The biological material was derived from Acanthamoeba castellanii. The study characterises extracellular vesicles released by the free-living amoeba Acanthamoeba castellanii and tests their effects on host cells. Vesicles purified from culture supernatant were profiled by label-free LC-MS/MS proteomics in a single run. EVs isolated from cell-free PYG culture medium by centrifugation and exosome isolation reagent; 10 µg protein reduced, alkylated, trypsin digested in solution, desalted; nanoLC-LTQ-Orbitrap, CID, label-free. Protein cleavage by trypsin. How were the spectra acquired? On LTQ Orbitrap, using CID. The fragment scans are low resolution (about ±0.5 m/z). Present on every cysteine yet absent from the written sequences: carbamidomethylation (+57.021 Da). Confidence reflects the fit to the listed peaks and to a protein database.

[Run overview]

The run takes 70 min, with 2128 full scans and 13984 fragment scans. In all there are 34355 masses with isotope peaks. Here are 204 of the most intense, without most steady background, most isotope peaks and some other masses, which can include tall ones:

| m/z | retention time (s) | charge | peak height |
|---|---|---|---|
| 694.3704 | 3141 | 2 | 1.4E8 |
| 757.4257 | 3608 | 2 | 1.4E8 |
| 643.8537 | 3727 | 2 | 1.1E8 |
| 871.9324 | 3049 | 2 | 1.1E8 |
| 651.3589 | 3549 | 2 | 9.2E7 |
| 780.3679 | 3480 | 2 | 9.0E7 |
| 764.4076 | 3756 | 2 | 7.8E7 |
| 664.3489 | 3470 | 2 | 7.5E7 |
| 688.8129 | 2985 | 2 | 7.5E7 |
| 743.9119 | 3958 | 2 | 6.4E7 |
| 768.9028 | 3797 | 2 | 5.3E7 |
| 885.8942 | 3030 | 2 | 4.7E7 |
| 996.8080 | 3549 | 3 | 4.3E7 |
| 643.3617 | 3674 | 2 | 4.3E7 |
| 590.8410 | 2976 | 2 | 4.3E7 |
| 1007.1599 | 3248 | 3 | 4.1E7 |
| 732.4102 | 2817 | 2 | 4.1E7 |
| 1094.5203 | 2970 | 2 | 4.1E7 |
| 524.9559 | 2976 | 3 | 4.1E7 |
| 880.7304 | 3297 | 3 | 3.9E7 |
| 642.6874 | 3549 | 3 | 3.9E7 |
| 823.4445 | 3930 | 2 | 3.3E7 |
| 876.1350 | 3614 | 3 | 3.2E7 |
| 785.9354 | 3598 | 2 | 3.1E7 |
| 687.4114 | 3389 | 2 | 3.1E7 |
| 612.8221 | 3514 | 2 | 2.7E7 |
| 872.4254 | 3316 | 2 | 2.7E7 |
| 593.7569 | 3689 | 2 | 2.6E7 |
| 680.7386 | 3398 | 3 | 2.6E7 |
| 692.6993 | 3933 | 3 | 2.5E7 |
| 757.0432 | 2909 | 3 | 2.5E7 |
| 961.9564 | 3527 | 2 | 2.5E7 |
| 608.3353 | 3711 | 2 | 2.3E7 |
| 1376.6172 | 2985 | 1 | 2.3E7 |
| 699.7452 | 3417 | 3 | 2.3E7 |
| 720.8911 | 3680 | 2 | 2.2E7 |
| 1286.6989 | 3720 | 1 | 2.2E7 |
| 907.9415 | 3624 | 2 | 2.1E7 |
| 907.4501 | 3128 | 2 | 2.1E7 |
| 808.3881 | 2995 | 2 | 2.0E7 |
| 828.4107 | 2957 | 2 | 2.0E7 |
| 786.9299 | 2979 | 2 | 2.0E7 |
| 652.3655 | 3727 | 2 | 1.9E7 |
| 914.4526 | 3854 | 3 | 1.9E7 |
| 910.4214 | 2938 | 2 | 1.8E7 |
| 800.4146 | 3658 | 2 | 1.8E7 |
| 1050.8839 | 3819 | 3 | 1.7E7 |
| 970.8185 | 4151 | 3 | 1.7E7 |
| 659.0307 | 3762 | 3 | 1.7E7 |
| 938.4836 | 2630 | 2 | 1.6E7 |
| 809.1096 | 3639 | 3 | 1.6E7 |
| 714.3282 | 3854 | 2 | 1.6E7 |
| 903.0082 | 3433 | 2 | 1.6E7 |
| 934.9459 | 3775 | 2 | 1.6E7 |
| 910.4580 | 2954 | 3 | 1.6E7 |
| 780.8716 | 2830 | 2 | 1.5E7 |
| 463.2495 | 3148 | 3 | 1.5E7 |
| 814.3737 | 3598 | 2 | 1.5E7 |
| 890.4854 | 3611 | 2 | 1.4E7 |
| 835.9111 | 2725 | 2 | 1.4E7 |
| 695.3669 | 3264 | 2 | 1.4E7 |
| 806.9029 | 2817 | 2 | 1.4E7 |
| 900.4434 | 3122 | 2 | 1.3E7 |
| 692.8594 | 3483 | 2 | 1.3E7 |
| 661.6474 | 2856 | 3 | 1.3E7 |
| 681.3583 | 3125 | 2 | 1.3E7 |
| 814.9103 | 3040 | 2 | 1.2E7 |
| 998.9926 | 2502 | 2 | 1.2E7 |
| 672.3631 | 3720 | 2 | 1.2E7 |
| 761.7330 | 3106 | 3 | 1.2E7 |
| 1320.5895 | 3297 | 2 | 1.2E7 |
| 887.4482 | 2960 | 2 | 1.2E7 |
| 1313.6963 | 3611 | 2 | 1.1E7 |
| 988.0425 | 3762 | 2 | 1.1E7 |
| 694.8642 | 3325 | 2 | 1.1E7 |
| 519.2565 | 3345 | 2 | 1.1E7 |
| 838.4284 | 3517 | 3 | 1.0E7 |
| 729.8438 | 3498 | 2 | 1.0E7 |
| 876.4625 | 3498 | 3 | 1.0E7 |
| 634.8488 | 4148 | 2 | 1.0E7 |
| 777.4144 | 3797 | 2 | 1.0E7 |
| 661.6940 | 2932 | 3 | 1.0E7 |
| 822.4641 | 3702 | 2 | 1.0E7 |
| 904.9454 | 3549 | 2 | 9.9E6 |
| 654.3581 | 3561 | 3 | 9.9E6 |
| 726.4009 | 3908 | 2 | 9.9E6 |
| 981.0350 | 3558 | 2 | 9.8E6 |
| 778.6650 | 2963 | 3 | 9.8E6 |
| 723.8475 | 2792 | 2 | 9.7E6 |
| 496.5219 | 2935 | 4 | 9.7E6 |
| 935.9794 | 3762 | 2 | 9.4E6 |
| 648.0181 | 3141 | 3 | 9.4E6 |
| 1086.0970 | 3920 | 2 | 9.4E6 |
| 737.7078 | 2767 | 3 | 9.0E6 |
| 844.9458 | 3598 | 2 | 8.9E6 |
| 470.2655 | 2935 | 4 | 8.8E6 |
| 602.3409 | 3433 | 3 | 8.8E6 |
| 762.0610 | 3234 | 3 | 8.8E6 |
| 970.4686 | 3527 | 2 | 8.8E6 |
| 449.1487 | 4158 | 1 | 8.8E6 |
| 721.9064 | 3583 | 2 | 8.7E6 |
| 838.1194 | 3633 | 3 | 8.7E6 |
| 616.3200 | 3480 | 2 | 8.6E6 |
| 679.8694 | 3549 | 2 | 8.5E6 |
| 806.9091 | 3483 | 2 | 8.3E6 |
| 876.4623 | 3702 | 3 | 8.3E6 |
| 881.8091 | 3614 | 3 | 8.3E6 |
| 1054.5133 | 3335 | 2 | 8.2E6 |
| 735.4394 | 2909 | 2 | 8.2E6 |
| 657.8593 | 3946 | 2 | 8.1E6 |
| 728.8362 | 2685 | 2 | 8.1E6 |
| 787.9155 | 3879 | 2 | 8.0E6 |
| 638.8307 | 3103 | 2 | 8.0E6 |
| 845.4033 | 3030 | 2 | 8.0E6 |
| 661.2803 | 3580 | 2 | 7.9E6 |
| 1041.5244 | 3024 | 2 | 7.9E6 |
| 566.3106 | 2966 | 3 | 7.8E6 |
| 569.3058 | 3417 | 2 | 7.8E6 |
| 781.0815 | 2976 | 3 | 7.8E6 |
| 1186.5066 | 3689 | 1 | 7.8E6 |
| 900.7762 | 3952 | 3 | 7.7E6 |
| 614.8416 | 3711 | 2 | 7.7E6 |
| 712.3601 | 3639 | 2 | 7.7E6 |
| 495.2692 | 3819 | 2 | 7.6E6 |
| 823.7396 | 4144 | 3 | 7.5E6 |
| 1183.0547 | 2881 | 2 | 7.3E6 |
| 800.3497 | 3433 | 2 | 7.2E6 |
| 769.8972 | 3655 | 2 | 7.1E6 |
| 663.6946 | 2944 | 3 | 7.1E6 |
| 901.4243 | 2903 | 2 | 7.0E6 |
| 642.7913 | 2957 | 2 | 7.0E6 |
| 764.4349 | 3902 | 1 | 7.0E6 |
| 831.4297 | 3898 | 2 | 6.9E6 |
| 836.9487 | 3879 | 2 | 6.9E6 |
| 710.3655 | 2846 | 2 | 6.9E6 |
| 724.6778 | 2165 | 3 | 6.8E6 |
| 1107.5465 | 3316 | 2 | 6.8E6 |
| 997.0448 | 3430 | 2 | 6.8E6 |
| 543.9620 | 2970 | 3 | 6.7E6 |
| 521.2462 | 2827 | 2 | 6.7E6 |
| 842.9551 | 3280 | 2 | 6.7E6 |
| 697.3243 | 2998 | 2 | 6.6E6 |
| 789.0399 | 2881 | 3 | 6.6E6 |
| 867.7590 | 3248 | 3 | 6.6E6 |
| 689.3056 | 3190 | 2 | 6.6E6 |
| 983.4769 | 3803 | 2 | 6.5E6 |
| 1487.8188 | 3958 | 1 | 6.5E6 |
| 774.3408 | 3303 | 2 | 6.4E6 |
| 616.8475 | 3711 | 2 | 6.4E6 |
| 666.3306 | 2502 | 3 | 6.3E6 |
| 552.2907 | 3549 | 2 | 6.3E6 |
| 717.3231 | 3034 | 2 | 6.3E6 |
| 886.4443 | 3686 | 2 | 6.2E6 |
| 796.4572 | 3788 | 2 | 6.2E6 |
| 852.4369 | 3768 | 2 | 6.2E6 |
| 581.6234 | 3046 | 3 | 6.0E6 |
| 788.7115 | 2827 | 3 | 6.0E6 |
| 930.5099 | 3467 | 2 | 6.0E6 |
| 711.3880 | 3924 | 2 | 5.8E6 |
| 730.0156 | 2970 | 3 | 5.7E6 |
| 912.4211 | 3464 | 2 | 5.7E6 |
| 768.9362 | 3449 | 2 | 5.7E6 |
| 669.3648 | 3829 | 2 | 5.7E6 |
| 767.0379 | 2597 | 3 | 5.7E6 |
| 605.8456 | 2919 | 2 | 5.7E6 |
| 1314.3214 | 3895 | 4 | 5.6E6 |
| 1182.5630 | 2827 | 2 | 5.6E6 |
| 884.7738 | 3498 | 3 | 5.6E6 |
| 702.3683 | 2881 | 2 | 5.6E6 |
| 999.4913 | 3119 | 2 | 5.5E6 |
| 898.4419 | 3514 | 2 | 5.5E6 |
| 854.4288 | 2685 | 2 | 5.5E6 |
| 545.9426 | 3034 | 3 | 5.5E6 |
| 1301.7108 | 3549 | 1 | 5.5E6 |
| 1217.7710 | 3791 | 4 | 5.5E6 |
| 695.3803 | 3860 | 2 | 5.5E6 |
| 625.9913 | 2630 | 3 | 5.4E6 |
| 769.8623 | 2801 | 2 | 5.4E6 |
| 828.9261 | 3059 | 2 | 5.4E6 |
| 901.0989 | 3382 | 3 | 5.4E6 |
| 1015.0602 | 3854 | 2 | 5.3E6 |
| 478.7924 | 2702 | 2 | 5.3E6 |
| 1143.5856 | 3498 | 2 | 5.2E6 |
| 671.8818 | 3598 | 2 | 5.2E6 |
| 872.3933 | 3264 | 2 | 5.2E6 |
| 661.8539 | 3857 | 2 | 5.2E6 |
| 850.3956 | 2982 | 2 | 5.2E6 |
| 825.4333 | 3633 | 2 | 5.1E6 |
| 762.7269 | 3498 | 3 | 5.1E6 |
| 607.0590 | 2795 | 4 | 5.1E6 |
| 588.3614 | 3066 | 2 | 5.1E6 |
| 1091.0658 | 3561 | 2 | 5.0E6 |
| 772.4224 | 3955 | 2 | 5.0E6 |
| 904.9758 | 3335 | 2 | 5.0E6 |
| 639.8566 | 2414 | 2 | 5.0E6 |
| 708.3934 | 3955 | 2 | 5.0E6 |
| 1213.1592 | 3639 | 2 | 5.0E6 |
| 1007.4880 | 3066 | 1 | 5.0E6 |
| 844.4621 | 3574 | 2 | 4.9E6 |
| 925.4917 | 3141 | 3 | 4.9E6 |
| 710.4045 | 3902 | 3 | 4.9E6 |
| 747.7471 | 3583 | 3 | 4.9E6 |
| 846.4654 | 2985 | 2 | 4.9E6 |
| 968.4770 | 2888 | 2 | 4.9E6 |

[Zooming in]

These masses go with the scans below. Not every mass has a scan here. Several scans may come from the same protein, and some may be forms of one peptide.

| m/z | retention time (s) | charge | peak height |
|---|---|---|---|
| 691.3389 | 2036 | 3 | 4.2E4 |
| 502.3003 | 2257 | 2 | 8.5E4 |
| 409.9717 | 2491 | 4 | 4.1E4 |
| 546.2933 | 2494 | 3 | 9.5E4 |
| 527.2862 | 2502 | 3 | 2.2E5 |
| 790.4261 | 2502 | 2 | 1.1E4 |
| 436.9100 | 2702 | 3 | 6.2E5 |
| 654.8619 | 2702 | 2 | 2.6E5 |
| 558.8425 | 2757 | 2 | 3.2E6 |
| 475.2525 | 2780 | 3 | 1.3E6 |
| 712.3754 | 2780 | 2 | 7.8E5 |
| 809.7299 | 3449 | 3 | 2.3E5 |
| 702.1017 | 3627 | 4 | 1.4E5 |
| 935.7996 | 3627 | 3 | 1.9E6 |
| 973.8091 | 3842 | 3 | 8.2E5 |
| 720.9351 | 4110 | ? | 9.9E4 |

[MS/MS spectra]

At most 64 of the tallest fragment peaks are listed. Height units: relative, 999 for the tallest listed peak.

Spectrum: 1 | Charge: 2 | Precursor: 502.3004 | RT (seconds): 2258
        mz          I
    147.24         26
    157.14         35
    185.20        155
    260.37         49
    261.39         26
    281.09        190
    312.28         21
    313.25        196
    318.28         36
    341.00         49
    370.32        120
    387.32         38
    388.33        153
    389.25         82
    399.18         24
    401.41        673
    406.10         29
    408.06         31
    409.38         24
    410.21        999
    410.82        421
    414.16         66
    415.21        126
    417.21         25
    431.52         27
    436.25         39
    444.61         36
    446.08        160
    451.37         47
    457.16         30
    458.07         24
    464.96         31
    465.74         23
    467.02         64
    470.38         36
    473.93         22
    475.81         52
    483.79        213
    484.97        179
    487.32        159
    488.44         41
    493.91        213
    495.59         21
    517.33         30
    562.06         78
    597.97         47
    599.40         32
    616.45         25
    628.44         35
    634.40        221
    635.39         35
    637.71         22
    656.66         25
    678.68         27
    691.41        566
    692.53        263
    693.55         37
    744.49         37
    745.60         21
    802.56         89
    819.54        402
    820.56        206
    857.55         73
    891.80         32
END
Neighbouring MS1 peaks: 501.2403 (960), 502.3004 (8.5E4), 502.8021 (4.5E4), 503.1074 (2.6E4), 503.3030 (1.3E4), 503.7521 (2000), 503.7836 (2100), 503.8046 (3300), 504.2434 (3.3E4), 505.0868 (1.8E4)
Peak annotations:
m/z 147.24: y1 +K
m/z 260.37: y2 +I
m/z 388.33: y3 +Q
m/z 487.32: y4 +V
m/z 634.40: y5 +F
m/z 691.41: y6 +G
m/z 819.54: y7 +Q
m/z 410.21: y7²⁺
m/z 446.08: y8²⁺ +A
m/z 185.20: b2 +LA
m/z 313.25: b3 +Q
m/z 517.33: b5 +GF
m/z 616.45: b6 +V
m/z 744.49: b7 +Q
m/z 857.55: b8 +I
m/z 470.38: y4-NH3
m/z 802.56: y7-NH3
m/z 599.40: b6-NH3
m/z 157.14: a2
m/z 370.32: b4 or y3-H2O
m/z 488.44: y4+i
m/z 635.39: y5+i
m/z 692.53: y6+i
m/z 745.60: b7+i
m/z 820.56: y7+i
Top candidate: LAQGFVQIK - almost certain
From: aspartyl aminopeptidase (ACA1_366680, L8GPK5)

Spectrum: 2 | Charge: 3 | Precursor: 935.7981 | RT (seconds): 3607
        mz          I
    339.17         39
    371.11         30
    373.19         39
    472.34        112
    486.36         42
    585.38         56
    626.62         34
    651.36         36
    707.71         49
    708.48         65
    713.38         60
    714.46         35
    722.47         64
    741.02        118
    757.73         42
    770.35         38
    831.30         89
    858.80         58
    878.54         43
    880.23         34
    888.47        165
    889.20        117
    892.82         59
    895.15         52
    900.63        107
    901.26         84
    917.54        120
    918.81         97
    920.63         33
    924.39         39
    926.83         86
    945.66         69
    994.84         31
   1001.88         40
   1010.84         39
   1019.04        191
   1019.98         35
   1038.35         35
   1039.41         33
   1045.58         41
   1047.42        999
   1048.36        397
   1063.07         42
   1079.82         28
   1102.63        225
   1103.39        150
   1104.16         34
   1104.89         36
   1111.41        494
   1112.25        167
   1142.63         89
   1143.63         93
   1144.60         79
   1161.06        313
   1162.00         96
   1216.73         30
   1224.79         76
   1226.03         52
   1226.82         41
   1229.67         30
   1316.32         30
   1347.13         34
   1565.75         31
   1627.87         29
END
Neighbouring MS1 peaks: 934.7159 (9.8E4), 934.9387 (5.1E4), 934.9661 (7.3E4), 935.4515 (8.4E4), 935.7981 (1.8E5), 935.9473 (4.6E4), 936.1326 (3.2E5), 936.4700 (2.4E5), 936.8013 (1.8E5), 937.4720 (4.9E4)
Peak annotations:
m/z 1045.58: y10
m/z 1142.63: y11 +P
m/z 1229.67: y12 +S
m/z 472.34: y14³⁺ +NA
m/z 757.73: y15²⁺ +V
m/z 831.30: y16²⁺ +F
m/z 888.47: y17²⁺ +D
m/z 1047.42: y20²⁺ +GFL
m/z 1111.41: y21²⁺ +Q
m/z 741.02: y21³⁺
m/z 1161.06: y22²⁺ +V
m/z 1224.79: y23²⁺ +Q
m/z 486.36: b4
m/z 713.38: b6 +VQ
m/z 770.35: b7 +G
m/z 917.54: b8 +F
m/z 924.39: b17²⁺
m/z 722.47: y7-H2O
m/z 714.46: b6+i
Top candidate: IDEQVQGFLDFVNASPSAFHAVQSAK - almost certain
From: aspartyl aminopeptidase (ACA1_366680, L8GPK5)

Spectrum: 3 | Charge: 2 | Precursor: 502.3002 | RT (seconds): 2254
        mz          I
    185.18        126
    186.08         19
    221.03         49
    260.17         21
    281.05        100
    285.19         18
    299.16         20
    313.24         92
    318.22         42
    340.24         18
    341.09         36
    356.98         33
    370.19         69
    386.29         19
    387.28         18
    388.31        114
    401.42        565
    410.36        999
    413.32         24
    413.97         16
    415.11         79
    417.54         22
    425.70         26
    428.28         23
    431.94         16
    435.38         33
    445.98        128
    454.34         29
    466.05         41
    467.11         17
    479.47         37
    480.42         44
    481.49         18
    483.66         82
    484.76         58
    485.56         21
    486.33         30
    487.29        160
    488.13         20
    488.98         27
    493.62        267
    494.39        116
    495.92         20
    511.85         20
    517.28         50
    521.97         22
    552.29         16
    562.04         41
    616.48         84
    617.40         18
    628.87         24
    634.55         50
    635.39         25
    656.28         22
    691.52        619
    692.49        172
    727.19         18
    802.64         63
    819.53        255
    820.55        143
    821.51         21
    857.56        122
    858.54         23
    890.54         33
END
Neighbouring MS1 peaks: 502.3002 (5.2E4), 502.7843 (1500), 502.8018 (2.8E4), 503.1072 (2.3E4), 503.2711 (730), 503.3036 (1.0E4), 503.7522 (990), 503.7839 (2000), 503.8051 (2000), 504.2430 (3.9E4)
Same precursor as scan 1 and at about the same time. Recurring here: that scan's y2, y3, y4, y5, y6, y7, y7²⁺ and y8²⁺.
Peak annotations:
m/z 260.17: y2 +IK
m/z 388.31: y3 +Q
m/z 487.29: y4 +V
m/z 634.55: y5 +F
m/z 691.52: y6 +G
m/z 819.53: y7 +Q
m/z 410.36: y7²⁺
m/z 890.54: y8 +A
m/z 445.98: y8²⁺
m/z 185.18: b2 +LA
m/z 313.24: b3 +Q
m/z 370.19: b4 +G
m/z 517.28: b5 +F
m/z 616.48: b6 +V
m/z 857.56: b8 +QI
m/z 285.19: a3
m/z 493.62: precursor-H2O²⁺
m/z 488.13: y4+i
m/z 635.39: y5+i
m/z 692.49: y6+i
m/z 820.55: y7+i
m/z 858.54: b8+i
Top candidate: LAQGFVQIK - almost certain
From: aspartyl aminopeptidase (ACA1_366680, L8GPK5)

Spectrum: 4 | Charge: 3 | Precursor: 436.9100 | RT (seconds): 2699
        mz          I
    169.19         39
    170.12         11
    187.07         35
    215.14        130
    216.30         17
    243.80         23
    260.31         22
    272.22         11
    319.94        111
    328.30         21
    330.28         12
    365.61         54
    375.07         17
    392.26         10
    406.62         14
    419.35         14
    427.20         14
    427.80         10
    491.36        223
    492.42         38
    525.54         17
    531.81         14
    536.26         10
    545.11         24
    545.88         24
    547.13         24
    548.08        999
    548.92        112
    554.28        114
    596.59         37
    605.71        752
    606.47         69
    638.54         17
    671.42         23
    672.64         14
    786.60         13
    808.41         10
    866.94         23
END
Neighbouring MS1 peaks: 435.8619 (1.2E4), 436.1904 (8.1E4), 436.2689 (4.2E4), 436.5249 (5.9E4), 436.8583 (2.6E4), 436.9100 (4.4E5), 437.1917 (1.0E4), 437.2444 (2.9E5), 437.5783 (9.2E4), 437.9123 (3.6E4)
Peak annotations:
m/z 260.31: y2 +LK
m/z 638.54: y5 +IQH
m/z 319.94: y5²⁺
m/z 491.36: y8²⁺ +DID
m/z 548.08: y9²⁺ +I
m/z 365.61: y9³⁺
m/z 605.71: y10²⁺ +D
m/z 215.14: b2 +VD
m/z 328.30: b3 +I
m/z 671.42: b6 +DID
m/z 596.59: y10-H2O²⁺
Top candidate: VDIDIDIQHLK - almost certain
From: Uncharacterized protein (ACA1_393020, L8H2Q6)

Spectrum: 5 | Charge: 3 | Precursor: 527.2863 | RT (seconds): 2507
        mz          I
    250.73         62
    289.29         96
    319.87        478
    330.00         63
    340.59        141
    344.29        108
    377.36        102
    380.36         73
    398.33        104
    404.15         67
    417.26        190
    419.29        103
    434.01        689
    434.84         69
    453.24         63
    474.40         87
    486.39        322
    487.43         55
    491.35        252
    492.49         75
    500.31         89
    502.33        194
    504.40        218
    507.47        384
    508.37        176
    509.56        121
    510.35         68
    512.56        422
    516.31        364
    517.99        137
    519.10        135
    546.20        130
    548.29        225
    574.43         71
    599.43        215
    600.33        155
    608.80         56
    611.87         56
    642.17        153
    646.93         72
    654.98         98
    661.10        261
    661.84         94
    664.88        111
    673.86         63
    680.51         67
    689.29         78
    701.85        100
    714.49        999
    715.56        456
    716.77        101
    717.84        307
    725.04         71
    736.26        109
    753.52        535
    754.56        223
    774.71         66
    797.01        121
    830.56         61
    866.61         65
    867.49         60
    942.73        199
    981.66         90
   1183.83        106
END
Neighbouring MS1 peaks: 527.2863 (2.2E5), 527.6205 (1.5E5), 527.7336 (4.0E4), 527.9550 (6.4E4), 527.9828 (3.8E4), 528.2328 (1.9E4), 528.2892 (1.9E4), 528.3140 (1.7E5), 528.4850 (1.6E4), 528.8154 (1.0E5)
Against scan 4, this peptide measures about 271.13 Da heavier. Shared peaks include that scan's y5²⁺, y8²⁺ and y9²⁺. Shifted by that mass: scan 4's b2 to 486.39 (b4 here), b3 to 599.43 (b5 here).
Peak annotations:
m/z 319.87: y5²⁺
m/z 753.52: y6 +D
m/z 377.36: y6²⁺
m/z 866.61: y7 +I
m/z 434.01: y7²⁺
m/z 981.66: y8 +D
m/z 491.35: y8²⁺
m/z 548.29: y9²⁺ +I
m/z 404.15: y10³⁺ +D
m/z 654.98: y11²⁺ +V
m/z 486.39: b4
m/z 599.43: b5 +I
m/z 714.49: b6 +D
m/z 1183.83: b10
m/z 661.10: b11²⁺ +H
m/z 717.84: b12²⁺ +L
m/z 380.36: y3-NH3
m/z 507.47: y4-H2O
m/z 487.43: b4+i
m/z 715.56: b6+i
m/z 754.56: y6+i
Top candidate: RDVDIDIDIQHLK - almost certain
From: Uncharacterized protein (ACA1_393020, L8H2Q6)

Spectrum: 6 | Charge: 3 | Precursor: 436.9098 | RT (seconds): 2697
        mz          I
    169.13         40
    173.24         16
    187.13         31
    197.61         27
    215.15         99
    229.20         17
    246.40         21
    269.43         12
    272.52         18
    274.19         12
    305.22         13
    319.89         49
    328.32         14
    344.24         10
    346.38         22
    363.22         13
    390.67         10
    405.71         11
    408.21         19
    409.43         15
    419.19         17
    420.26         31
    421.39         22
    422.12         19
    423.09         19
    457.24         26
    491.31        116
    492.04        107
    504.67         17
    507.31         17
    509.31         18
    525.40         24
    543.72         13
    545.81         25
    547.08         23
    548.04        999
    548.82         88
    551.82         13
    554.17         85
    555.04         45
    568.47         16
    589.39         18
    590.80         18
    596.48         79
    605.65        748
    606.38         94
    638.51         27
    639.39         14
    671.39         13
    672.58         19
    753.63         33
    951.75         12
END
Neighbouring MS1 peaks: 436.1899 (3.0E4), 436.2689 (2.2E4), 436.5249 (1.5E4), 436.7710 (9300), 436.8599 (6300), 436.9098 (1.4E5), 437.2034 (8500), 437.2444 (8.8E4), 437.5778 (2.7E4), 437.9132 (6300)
The same precursor as scan 4 and at about the same time. The peaks in common include that scan's b2, y5, y5²⁺, y8²⁺, y9²⁺ and y10²⁺.
Peak annotations:
m/z 638.51: y5
m/z 319.89: y5²⁺
m/z 753.63: y6 +D
m/z 491.31: y8²⁺ +DI
m/z 548.04: y9²⁺ +I
m/z 605.65: y10²⁺ +D
m/z 215.15: b2 +VD
m/z 596.48: y10-H2O²⁺
m/z 187.13: a2
m/z 639.39: y5+i
Top candidate: VDIDIDIQHLK - almost certain
From: Uncharacterized protein (ACA1_393020, L8H2Q6)

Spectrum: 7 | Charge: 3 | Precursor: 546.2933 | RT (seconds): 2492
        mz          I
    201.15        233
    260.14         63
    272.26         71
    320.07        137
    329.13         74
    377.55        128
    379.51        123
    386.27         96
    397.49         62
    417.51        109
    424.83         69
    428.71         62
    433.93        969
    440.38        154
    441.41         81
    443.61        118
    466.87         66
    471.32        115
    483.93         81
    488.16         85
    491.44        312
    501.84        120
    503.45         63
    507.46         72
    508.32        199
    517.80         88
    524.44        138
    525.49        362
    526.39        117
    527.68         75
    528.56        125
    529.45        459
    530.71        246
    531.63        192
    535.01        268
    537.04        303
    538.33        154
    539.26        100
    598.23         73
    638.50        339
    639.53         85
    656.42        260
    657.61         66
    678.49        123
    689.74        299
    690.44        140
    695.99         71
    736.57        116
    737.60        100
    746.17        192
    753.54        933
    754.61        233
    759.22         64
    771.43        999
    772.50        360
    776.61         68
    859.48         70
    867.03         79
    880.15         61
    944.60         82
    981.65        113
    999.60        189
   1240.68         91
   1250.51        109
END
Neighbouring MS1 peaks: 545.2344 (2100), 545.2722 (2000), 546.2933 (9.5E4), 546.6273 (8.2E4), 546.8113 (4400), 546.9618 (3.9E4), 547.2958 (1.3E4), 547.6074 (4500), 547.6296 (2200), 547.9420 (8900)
Relative to scan 5, the neutral mass is about 57.02 Da heavier. The peaks in common include scan 5's y6, y7²⁺, y8 and y8²⁺. Shifted by that mass, divided by the ion's charge: scan 5's b5 to 656.42 (b6 here), b6 to 771.43 (b7 here), b10 to 1240.68 (b11 here), b11²⁺ to 689.74 (b12²⁺ here), b12²⁺ to 746.17 (b13²⁺ here).
Peak annotations:
m/z 397.49: y3 +HLK
m/z 525.49: y4 +Q
m/z 638.50: y5 +I
m/z 753.54: y6 +D
m/z 433.93: y7²⁺ +I
m/z 981.65: y8 +D
m/z 491.44: y8²⁺
m/z 527.68: y13³⁺
m/z 272.26: b5²⁺
m/z 656.42: b6 +I
m/z 771.43: b7 +D
m/z 386.27: b7²⁺
m/z 999.60: b9 +ID
m/z 1240.68: b11 +IQ
m/z 689.74: b12²⁺ +H
m/z 746.17: b13²⁺ +L
m/z 507.46: y4-H2O
m/z 508.32: y4-NH3
m/z 424.83: y7-H2O²⁺
m/z 377.55: y6²⁺ or b7-H2O²⁺
m/z 526.39: y4+i
m/z 639.53: y5+i
m/z 657.61: b6+i
m/z 754.61: y6+i
m/z 772.50: b7+i
Top candidate: GRDVDIDIDIQHLK - almost certain
From: Uncharacterized protein (ACA1_393020, L8H2Q6)

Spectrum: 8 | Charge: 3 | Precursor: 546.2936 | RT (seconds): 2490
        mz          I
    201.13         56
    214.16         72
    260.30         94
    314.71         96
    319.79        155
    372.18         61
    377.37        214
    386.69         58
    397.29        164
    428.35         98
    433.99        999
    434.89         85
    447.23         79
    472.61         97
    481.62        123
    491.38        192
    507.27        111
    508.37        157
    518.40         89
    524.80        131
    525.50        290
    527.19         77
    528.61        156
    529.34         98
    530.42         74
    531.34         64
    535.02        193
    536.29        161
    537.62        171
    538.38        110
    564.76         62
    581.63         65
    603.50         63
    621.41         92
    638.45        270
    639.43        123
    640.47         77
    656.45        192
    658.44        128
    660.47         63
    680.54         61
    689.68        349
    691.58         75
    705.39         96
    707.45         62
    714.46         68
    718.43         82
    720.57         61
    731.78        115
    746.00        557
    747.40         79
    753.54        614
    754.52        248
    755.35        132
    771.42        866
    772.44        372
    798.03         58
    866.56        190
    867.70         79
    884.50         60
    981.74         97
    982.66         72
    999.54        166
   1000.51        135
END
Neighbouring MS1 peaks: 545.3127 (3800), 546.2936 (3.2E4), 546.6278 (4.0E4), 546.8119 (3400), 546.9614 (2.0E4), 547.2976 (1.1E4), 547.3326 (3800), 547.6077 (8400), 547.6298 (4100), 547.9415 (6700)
Same precursor as scan 7 and at about the same time. Recurring here: that scan's b12²⁺, b13²⁺, y3, y4, y5, y6, y7²⁺ and y8.
Peak annotations:
m/z 260.30: y2 +LK
m/z 397.29: y3 +H
m/z 525.50: y4 +Q
m/z 638.45: y5 +I
m/z 753.54: y6 +D
m/z 866.56: y7 +I
m/z 433.99: y7²⁺
m/z 981.74: y8 +D
m/z 214.16: b2 +GR
m/z 428.35: b4 +DV
m/z 656.45: b6 +DI
m/z 771.42: b7 +D
m/z 884.50: b8 +I
m/z 999.54: b9 +D
m/z 689.68: b12²⁺ +IQH
m/z 746.00: b13²⁺ +L
m/z 508.37: y4-NH3
m/z 680.54: b12-H2O²⁺
m/z 319.79: y5²⁺ or b6-H2O²⁺
m/z 377.37: y6²⁺ or b7-H2O²⁺
m/z 491.38: y8²⁺ or b9-H2O²⁺
m/z 639.43: y5+i
m/z 754.52: y6+i
m/z 772.44: b7+i
m/z 867.70: y7+i
m/z 982.66: y8+i
m/z 1000.51: b9+i
Top candidate: GRDVDIDIDIQHLK - almost certain
From: Uncharacterized protein (ACA1_393020, L8H2Q6)

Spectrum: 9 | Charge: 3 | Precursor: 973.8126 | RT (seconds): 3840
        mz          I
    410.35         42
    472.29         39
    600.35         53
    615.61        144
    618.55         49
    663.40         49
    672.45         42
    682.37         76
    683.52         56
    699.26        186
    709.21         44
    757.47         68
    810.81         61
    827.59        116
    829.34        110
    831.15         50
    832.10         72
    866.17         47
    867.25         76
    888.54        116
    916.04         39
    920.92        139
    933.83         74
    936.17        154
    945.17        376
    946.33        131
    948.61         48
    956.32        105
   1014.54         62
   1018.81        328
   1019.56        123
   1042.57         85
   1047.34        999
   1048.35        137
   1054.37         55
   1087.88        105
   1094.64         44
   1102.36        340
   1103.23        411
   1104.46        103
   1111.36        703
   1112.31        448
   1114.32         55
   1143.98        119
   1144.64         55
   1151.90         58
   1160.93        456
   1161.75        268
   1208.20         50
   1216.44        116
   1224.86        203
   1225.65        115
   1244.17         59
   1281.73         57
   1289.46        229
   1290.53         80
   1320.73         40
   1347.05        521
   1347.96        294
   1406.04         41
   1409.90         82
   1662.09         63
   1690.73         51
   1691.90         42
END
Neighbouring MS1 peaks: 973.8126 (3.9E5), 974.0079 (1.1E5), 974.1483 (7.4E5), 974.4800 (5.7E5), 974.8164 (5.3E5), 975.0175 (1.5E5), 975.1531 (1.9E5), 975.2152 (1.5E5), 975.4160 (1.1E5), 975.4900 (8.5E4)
Against scan 2, the neutral mass is about 114.04 Da heavier. The peaks in common include scan 2's y15²⁺, y16²⁺, y17²⁺, y20²⁺, y21²⁺, y22²⁺ and y23²⁺. Shifted by that mass: that scan's b4 to 600.35 (b5 here), b6 to 827.59 (b7 here).
Peak annotations:
m/z 615.61: y12²⁺
m/z 757.47: y15²⁺ +VNA
m/z 831.15: y16²⁺ +F
m/z 888.54: y17²⁺ +D
m/z 945.17: y18²⁺ +L
m/z 1018.81: y19²⁺ +F
m/z 1047.34: y20²⁺ +G
m/z 1111.36: y21²⁺ +Q
m/z 1160.93: y22²⁺ +V
m/z 1224.86: y23²⁺ +Q
m/z 1289.46: y24²⁺ +E
m/z 1347.05: y25²⁺ +D
m/z 472.29: b4
m/z 600.35: b5 +Q
m/z 699.26: b6 +V
m/z 827.59: b7 +Q
m/z 1144.64: b10 +GFL
m/z 1690.73: b15
m/z 1244.17: b23²⁺
m/z 682.37: b6-NH3
m/z 1014.54: b9-NH3
m/z 936.17: y18-H2O²⁺ or y26³⁺
m/z 1691.90: b15+i
Top candidate: NIDEQVQGFLDFVNASPSAFHAVQSAK - almost certain
From: aspartyl aminopeptidase (ACA1_366680, L8GPK5)

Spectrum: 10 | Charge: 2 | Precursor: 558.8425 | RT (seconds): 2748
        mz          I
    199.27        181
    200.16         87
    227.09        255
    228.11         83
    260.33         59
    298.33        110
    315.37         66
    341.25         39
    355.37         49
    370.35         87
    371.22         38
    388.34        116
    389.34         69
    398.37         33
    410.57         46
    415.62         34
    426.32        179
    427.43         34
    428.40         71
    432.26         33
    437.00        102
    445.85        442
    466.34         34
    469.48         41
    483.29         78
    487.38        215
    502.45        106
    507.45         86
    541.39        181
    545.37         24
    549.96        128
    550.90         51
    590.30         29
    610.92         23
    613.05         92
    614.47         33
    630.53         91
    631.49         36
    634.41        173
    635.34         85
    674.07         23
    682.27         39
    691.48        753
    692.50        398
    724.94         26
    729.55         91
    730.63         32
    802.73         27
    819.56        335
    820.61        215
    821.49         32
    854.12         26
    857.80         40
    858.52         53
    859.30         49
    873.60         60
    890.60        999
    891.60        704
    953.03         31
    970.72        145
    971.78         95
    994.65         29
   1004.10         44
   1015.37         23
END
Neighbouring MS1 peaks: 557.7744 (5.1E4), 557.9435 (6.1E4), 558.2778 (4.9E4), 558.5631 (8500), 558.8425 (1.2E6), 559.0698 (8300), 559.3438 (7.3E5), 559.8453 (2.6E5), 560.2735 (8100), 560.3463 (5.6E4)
Against scan 1, the neutral mass is about 113.08 Da heavier. The peaks in common include scan 1's y2, y3, y4, y5, y6, y7 and y8²⁺. Shifted by that mass: that scan's b2 to 298.33 (b3 here), b3 to 426.32 (b4 here), b5 to 630.53 (b6 here), b6 to 729.55 (b7 here), b8 to 970.72 (b9 here).
Peak annotations:
m/z 260.33: y2 +IK
m/z 388.34: y3 +Q
m/z 487.38: y4 +V
m/z 634.41: y5 +F
m/z 691.48: y6 +G
m/z 819.56: y7 +Q
m/z 890.60: y8 +A
m/z 445.85: y8²⁺
m/z 502.45: y9²⁺ +L
m/z 298.33: b3 +LLA
m/z 426.32: b4 +Q
m/z 483.29: b5 +G
m/z 630.53: b6 +F
m/z 729.55: b7 +V
m/z 970.72: b9 +QI
m/z 370.35: y3-H2O
m/z 469.48: y4-H2O
m/z 873.60: y8-NH3
m/z 466.34: b5-NH3
m/z 199.27: a2
m/z 398.37: a4
m/z 549.96: precursor-H2O²⁺
m/z 427.43: b4+i
m/z 631.49: b6+i
m/z 635.34: y5+i
m/z 692.50: y6+i
m/z 730.63: b7+i
m/z 820.61: y7+i
m/z 891.60: y8+i
m/z 971.78: b9+i
Top candidate: LLAQGFVQIK - almost certain
From: aspartyl aminopeptidase (ACA1_366680, L8GPK5)

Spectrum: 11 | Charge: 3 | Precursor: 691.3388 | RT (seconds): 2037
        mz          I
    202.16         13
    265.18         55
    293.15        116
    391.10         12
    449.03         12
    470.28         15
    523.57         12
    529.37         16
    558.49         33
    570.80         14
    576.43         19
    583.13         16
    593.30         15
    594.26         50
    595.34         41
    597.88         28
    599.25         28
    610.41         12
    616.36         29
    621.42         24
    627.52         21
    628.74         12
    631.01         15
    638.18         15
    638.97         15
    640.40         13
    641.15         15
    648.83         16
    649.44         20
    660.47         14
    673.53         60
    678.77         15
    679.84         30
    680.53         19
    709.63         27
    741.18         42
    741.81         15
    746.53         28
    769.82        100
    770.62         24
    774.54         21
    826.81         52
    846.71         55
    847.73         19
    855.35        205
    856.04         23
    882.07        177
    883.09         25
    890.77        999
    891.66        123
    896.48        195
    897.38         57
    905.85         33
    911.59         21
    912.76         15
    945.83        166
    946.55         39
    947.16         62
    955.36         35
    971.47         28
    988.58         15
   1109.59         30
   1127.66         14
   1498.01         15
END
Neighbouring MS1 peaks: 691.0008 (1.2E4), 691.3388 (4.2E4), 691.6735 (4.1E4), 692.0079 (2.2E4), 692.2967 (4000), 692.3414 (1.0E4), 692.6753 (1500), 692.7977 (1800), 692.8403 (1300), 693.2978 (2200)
Peak annotations:
m/z 558.49: y5
m/z 673.53: y6 +D
m/z 774.54: y7 +T
m/z 911.59: y8 +H
m/z 627.52: y12²⁺
m/z 741.18: y14²⁺ +IN
m/z 769.82: y15²⁺ +G
m/z 826.81: y16²⁺ +N
m/z 855.35: y17²⁺ +G
m/z 890.77: y18²⁺ +A
m/z 594.26: y18³⁺
m/z 293.15: b2 +YE
m/z 265.18: a2
m/z 912.76: y8+i
Top candidate: YEAGNGINISAAHTDSPNLK - almost certain
From: aspartyl aminopeptidase (ACA1_366680, L8GPK5)

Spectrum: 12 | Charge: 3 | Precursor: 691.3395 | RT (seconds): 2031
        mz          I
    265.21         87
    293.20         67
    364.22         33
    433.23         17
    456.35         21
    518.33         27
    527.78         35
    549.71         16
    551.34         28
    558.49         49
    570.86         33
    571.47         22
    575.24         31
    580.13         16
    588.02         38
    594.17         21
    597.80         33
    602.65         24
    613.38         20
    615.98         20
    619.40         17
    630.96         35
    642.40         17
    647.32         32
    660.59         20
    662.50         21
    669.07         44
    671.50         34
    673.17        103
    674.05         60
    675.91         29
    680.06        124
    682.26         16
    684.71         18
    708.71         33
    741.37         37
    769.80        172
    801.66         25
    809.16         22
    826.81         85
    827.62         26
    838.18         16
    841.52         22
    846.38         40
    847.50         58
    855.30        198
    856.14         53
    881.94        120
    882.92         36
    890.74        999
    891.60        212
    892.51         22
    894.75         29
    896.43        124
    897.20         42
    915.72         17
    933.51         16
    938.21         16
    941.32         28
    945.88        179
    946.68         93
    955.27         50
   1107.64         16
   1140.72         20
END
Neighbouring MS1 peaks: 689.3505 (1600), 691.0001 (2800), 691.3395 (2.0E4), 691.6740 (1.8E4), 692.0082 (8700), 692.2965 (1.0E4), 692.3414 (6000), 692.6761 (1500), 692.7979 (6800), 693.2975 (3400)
Same precursor as scan 11 and at about the same time. Shared peaks include scan 11's b2, y5, y6, y15²⁺, y16²⁺, y17²⁺ and y18²⁺.
Peak annotations:
m/z 558.49: y5
m/z 673.17: y6 +D
m/z 1140.72: y11
m/z 570.86: y11²⁺
m/z 769.80: y15²⁺
m/z 826.81: y16²⁺ +N
m/z 855.30: y17²⁺ +G
m/z 890.74: y18²⁺ +A
m/z 293.20: b2 +YE
m/z 364.22: b3 +A
m/z 575.24: b6-NH3
m/z 265.21: a2
m/z 881.94: y18-H2O²⁺ or y18-NH3²⁺
Top candidate: YEAGNGINISAAHTDSPNLK - almost certain
From: aspartyl aminopeptidase (ACA1_366680, L8GPK5)

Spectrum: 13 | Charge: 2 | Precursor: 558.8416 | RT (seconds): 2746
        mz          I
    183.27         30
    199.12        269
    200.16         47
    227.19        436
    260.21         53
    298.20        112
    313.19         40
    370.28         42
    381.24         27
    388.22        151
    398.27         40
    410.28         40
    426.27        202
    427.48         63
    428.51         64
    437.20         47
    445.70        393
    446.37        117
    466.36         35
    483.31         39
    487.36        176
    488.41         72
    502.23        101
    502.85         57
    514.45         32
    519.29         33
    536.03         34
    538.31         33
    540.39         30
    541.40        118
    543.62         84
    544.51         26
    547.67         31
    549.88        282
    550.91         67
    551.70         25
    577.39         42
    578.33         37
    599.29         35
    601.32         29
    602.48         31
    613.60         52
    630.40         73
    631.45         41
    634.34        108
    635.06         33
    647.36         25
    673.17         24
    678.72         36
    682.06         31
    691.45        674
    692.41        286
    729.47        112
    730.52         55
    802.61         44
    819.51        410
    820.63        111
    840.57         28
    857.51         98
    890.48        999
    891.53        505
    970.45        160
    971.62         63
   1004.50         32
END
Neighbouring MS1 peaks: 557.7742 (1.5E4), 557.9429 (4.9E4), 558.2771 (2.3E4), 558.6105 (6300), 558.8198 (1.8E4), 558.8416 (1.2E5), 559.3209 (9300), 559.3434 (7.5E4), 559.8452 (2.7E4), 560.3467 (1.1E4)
The same precursor as scan 10 and at about the same time. Shared peaks include that scan's y3, y4, y5, y6, y7, y8, y8²⁺ and y9²⁺.
Peak annotations:
m/z 260.21: y2 +IK
m/z 388.22: y3 +Q
m/z 487.36: y4 +V
m/z 634.34: y5 +F
m/z 691.45: y6 +G
m/z 819.51: y7 +Q
m/z 410.28: y7²⁺
m/z 890.48: y8 +A
m/z 445.70: y8²⁺
m/z 502.23: y9²⁺ +L
m/z 227.19: b2 +LL
m/z 298.20: b3 +A
m/z 426.27: b4 +Q
m/z 483.31: b5 +G
m/z 630.40: b6 +F
m/z 729.47: b7 +V
m/z 857.51: b8 +Q
m/z 970.45: b9 +I
m/z 370.28: y3-H2O
m/z 466.36: b5-NH3
m/z 840.57: b8-NH3
m/z 199.12: a2
m/z 398.27: a4
m/z 549.88: precursor-H2O²⁺
m/z 488.41: y4+i
m/z 692.41: y6+i
m/z 730.52: b7+i
m/z 820.63: y7+i
m/z 891.53: y8+i
m/z 971.62: b9+i
Top candidate: LLAQGFVQIK - almost certain
From: aspartyl aminopeptidase (ACA1_366680, L8GPK5)

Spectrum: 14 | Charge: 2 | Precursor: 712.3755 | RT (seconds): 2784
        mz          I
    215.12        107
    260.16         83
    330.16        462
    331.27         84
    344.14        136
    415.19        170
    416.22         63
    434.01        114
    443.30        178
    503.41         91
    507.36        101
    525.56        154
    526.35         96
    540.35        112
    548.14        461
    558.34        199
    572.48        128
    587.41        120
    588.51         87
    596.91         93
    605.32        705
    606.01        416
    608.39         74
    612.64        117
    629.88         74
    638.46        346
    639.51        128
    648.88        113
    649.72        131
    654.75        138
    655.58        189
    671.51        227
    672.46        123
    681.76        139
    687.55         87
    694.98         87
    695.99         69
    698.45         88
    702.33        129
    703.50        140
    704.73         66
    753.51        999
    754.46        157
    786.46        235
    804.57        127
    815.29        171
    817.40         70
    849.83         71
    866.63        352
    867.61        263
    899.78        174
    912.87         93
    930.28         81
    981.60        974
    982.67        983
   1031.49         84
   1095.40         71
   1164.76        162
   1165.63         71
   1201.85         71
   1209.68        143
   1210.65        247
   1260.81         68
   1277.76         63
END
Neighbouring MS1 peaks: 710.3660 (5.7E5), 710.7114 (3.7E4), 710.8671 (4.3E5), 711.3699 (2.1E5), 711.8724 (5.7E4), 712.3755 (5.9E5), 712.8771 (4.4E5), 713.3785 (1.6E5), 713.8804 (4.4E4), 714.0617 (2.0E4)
Compared with scan 4, the neutral mass is about 115.03 Da heavier. Shared peaks include scan 4's y2, y5, y9²⁺ and y10²⁺. Shifted by that mass: scan 4's b2 to 330.16 (b3 here), b3 to 443.30 (b4 here), b6 to 786.46 (b7 here).
Peak annotations:
m/z 260.16: y2 +LK
m/z 638.46: y5 +IQH
m/z 753.51: y6 +D
m/z 866.63: y7 +I
m/z 434.01: y7²⁺
m/z 981.60: y8 +D
m/z 548.14: y9²⁺ +I
m/z 1209.68: y10 +D
m/z 605.32: y10²⁺
m/z 215.12: b2 +DV
m/z 330.16: b3 +D
m/z 443.30: b4 +I
m/z 558.34: b5 +D
m/z 671.51: b6 +I
m/z 786.46: b7 +D
m/z 1164.76: b10 +IQH
m/z 1277.76: b11 +L
m/z 507.36: y4-H2O
m/z 540.35: b5-H2O
m/z 1260.81: b11-NH3
m/z 703.50: precursor-H2O²⁺
m/z 639.51: y5+i
m/z 672.46: b6+i
m/z 754.46: y6+i
m/z 1165.63: b10+i
Top candidate: DVDIDIDIQHLK - almost certain
From: Uncharacterized protein (ACA1_393020, L8H2Q6)

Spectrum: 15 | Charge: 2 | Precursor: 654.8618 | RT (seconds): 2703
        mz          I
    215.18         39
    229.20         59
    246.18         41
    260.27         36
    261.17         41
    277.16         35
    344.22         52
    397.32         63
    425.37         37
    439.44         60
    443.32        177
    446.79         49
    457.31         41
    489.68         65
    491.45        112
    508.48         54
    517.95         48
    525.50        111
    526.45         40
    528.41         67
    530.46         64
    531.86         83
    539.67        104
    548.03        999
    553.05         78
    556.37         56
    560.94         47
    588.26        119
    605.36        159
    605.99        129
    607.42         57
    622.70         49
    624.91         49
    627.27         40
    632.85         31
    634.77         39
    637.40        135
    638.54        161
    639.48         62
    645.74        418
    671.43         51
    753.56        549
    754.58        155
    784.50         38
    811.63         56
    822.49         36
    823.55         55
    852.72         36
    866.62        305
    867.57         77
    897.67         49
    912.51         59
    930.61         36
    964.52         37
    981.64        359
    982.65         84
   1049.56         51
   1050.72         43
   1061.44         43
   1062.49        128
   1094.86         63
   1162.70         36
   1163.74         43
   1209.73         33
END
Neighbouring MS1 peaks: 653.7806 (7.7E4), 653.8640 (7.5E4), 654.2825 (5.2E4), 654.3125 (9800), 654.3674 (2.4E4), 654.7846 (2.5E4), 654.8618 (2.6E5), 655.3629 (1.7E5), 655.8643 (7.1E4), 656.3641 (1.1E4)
Same neutral mass as scan 4, in a different charge state and at about the same time. Shared peaks include scan 4's b2, b6, y2, y5, y8²⁺, y9²⁺ and y10²⁺.
Peak annotations:
m/z 260.27: y2 +LK
m/z 397.32: y3 +H
m/z 525.50: y4 +Q
m/z 638.54: y5 +I
m/z 753.56: y6 +D
m/z 866.62: y7 +I
m/z 981.64: y8 +D
m/z 491.45: y8²⁺
m/z 1094.86: y9 +I
m/z 548.03: y9²⁺
m/z 1209.73: y10 +D
m/z 605.36: y10²⁺
m/z 215.18: b2 +VD
m/z 443.32: b4 +ID
m/z 556.37: b5 +I
m/z 671.43: b6 +D
m/z 784.50: b7 +I
m/z 912.51: b8 +Q
m/z 1049.56: b9 +H
m/z 1162.70: b10 +L
m/z 508.48: y4-NH3
m/z 964.52: y8-NH3
m/z 528.41: a5
m/z 645.74: precursor-H2O²⁺
m/z 526.45: y4+i
m/z 639.48: y5+i
m/z 754.58: y6+i
m/z 867.57: y7+i
m/z 982.65: y8+i
m/z 1050.72: b9+i
Top candidate: VDIDIDIQHLK - almost certain
From: Uncharacterized protein (ACA1_393020, L8H2Q6)

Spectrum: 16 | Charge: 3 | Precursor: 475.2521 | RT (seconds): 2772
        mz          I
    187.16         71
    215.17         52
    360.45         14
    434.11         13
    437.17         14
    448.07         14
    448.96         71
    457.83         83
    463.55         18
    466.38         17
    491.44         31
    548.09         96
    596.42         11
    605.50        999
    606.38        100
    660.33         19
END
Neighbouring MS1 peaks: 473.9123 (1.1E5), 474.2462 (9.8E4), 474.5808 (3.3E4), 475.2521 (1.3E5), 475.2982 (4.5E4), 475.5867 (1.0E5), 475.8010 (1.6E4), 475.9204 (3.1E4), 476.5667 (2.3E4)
Same neutral mass as scan 14, at another charge and at about the same time. Shared peaks include scan 14's b2, y9²⁺ and y10²⁺.
Peak annotations:
m/z 491.44: y8²⁺
m/z 548.09: y9²⁺ +I
m/z 605.50: y10²⁺ +D
m/z 215.17: b2 +DV
m/z 187.16: a2
Top candidate: DVDIDIDIQHLK - highly likely
From: Uncharacterized protein (ACA1_393020, L8H2Q6)

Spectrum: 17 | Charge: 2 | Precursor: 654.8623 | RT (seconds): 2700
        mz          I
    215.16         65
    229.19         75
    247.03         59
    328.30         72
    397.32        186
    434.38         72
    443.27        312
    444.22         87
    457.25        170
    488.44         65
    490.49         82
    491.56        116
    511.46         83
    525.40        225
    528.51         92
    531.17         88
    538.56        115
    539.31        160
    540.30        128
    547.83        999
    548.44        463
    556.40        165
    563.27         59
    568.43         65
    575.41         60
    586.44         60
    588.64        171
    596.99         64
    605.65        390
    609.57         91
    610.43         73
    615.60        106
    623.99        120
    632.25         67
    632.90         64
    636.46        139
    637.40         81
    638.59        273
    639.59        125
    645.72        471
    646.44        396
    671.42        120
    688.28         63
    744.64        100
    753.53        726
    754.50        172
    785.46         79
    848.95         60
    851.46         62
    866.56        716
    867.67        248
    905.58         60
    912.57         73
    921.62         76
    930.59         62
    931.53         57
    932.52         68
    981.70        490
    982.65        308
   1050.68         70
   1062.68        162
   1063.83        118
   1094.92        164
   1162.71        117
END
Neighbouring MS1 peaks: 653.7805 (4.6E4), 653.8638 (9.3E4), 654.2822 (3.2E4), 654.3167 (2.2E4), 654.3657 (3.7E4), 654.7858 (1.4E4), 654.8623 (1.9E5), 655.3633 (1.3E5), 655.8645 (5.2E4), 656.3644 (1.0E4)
The same precursor as scan 15 and at about the same time. Recurring here: that scan's y4, y5, y6, y7, y8, y8²⁺, y9²⁺ and y10²⁺.
Peak annotations:
m/z 397.32: y3 +HLK
m/z 525.40: y4 +Q
m/z 638.59: y5 +I
m/z 753.53: y6 +D
m/z 866.56: y7 +I
m/z 981.70: y8 +D
m/z 491.56: y8²⁺
m/z 547.83: y9²⁺ +I
m/z 605.65: y10²⁺ +D
m/z 215.16: b2 +VD
m/z 328.30: b3 +I
m/z 443.27: b4 +D
m/z 556.40: b5 +I
m/z 671.42: b6 +D
m/z 912.57: b8 +IQ
m/z 1162.71: b10 +HL
m/z 645.72: precursor-H2O²⁺
m/z 444.22: b4+i
m/z 639.59: y5+i
m/z 754.50: y6+i
m/z 867.67: y7+i
m/z 982.65: y8+i
Top candidate: VDIDIDIQHLK - almost certain
From: Uncharacterized protein (ACA1_393020, L8H2Q6)

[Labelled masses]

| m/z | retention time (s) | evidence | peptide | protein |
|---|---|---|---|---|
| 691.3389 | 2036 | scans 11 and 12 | YEAGNGINISAAHTDSPNLK | aspartyl aminopeptidase (L8GPK5) |
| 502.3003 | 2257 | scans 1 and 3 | LAQGFVQIK | aspartyl aminopeptidase (L8GPK5) |
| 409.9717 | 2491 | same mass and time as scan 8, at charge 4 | GRDVDIDIDIQHLK | Uncharacterized protein (L8H2Q6) |
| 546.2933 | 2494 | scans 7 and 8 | GRDVDIDIDIQHLK | Uncharacterized protein (L8H2Q6) |
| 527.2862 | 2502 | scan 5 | RDVDIDIDIQHLK | Uncharacterized protein (L8H2Q6) |
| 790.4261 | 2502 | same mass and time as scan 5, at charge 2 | RDVDIDIDIQHLK | Uncharacterized protein (L8H2Q6) |
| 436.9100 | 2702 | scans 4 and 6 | VDIDIDIQHLK | Uncharacterized protein (L8H2Q6) |
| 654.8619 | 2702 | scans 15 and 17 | VDIDIDIQHLK | Uncharacterized protein (L8H2Q6) |
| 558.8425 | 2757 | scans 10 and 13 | LLAQGFVQIK | aspartyl aminopeptidase (L8GPK5) |
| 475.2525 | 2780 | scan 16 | DVDIDIDIQHLK | Uncharacterized protein (L8H2Q6) |
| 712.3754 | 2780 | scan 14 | DVDIDIDIQHLK | Uncharacterized protein (L8H2Q6) |
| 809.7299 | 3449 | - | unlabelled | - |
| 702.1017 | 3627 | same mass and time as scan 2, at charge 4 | IDEQVQGFLDFVNASPSAFHAVQSAK | aspartyl aminopeptidase (L8GPK5) |
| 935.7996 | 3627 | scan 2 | IDEQVQGFLDFVNASPSAFHAVQSAK | aspartyl aminopeptidase (L8GPK5) |
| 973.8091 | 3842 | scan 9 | NIDEQVQGFLDFVNASPSAFHAVQSAK | aspartyl aminopeptidase (L8GPK5) |
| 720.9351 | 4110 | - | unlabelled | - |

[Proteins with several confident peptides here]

- Scans 1, 2, 3, 9, 10, 11, 12 and 13: 5 peptides of aspartyl aminopeptidase (ACA1_366680, L8GPK5). These scans cover residues 35-61, 64-73 and 104-123 of its 137 residues.
- Scans 4, 5, 6, 7, 8, 14, 15, 16 and 17: 4 peptides of Uncharacterized protein (ACA1_393020, L8H2Q6). These scans cover residues 64-77 of its 92 residues.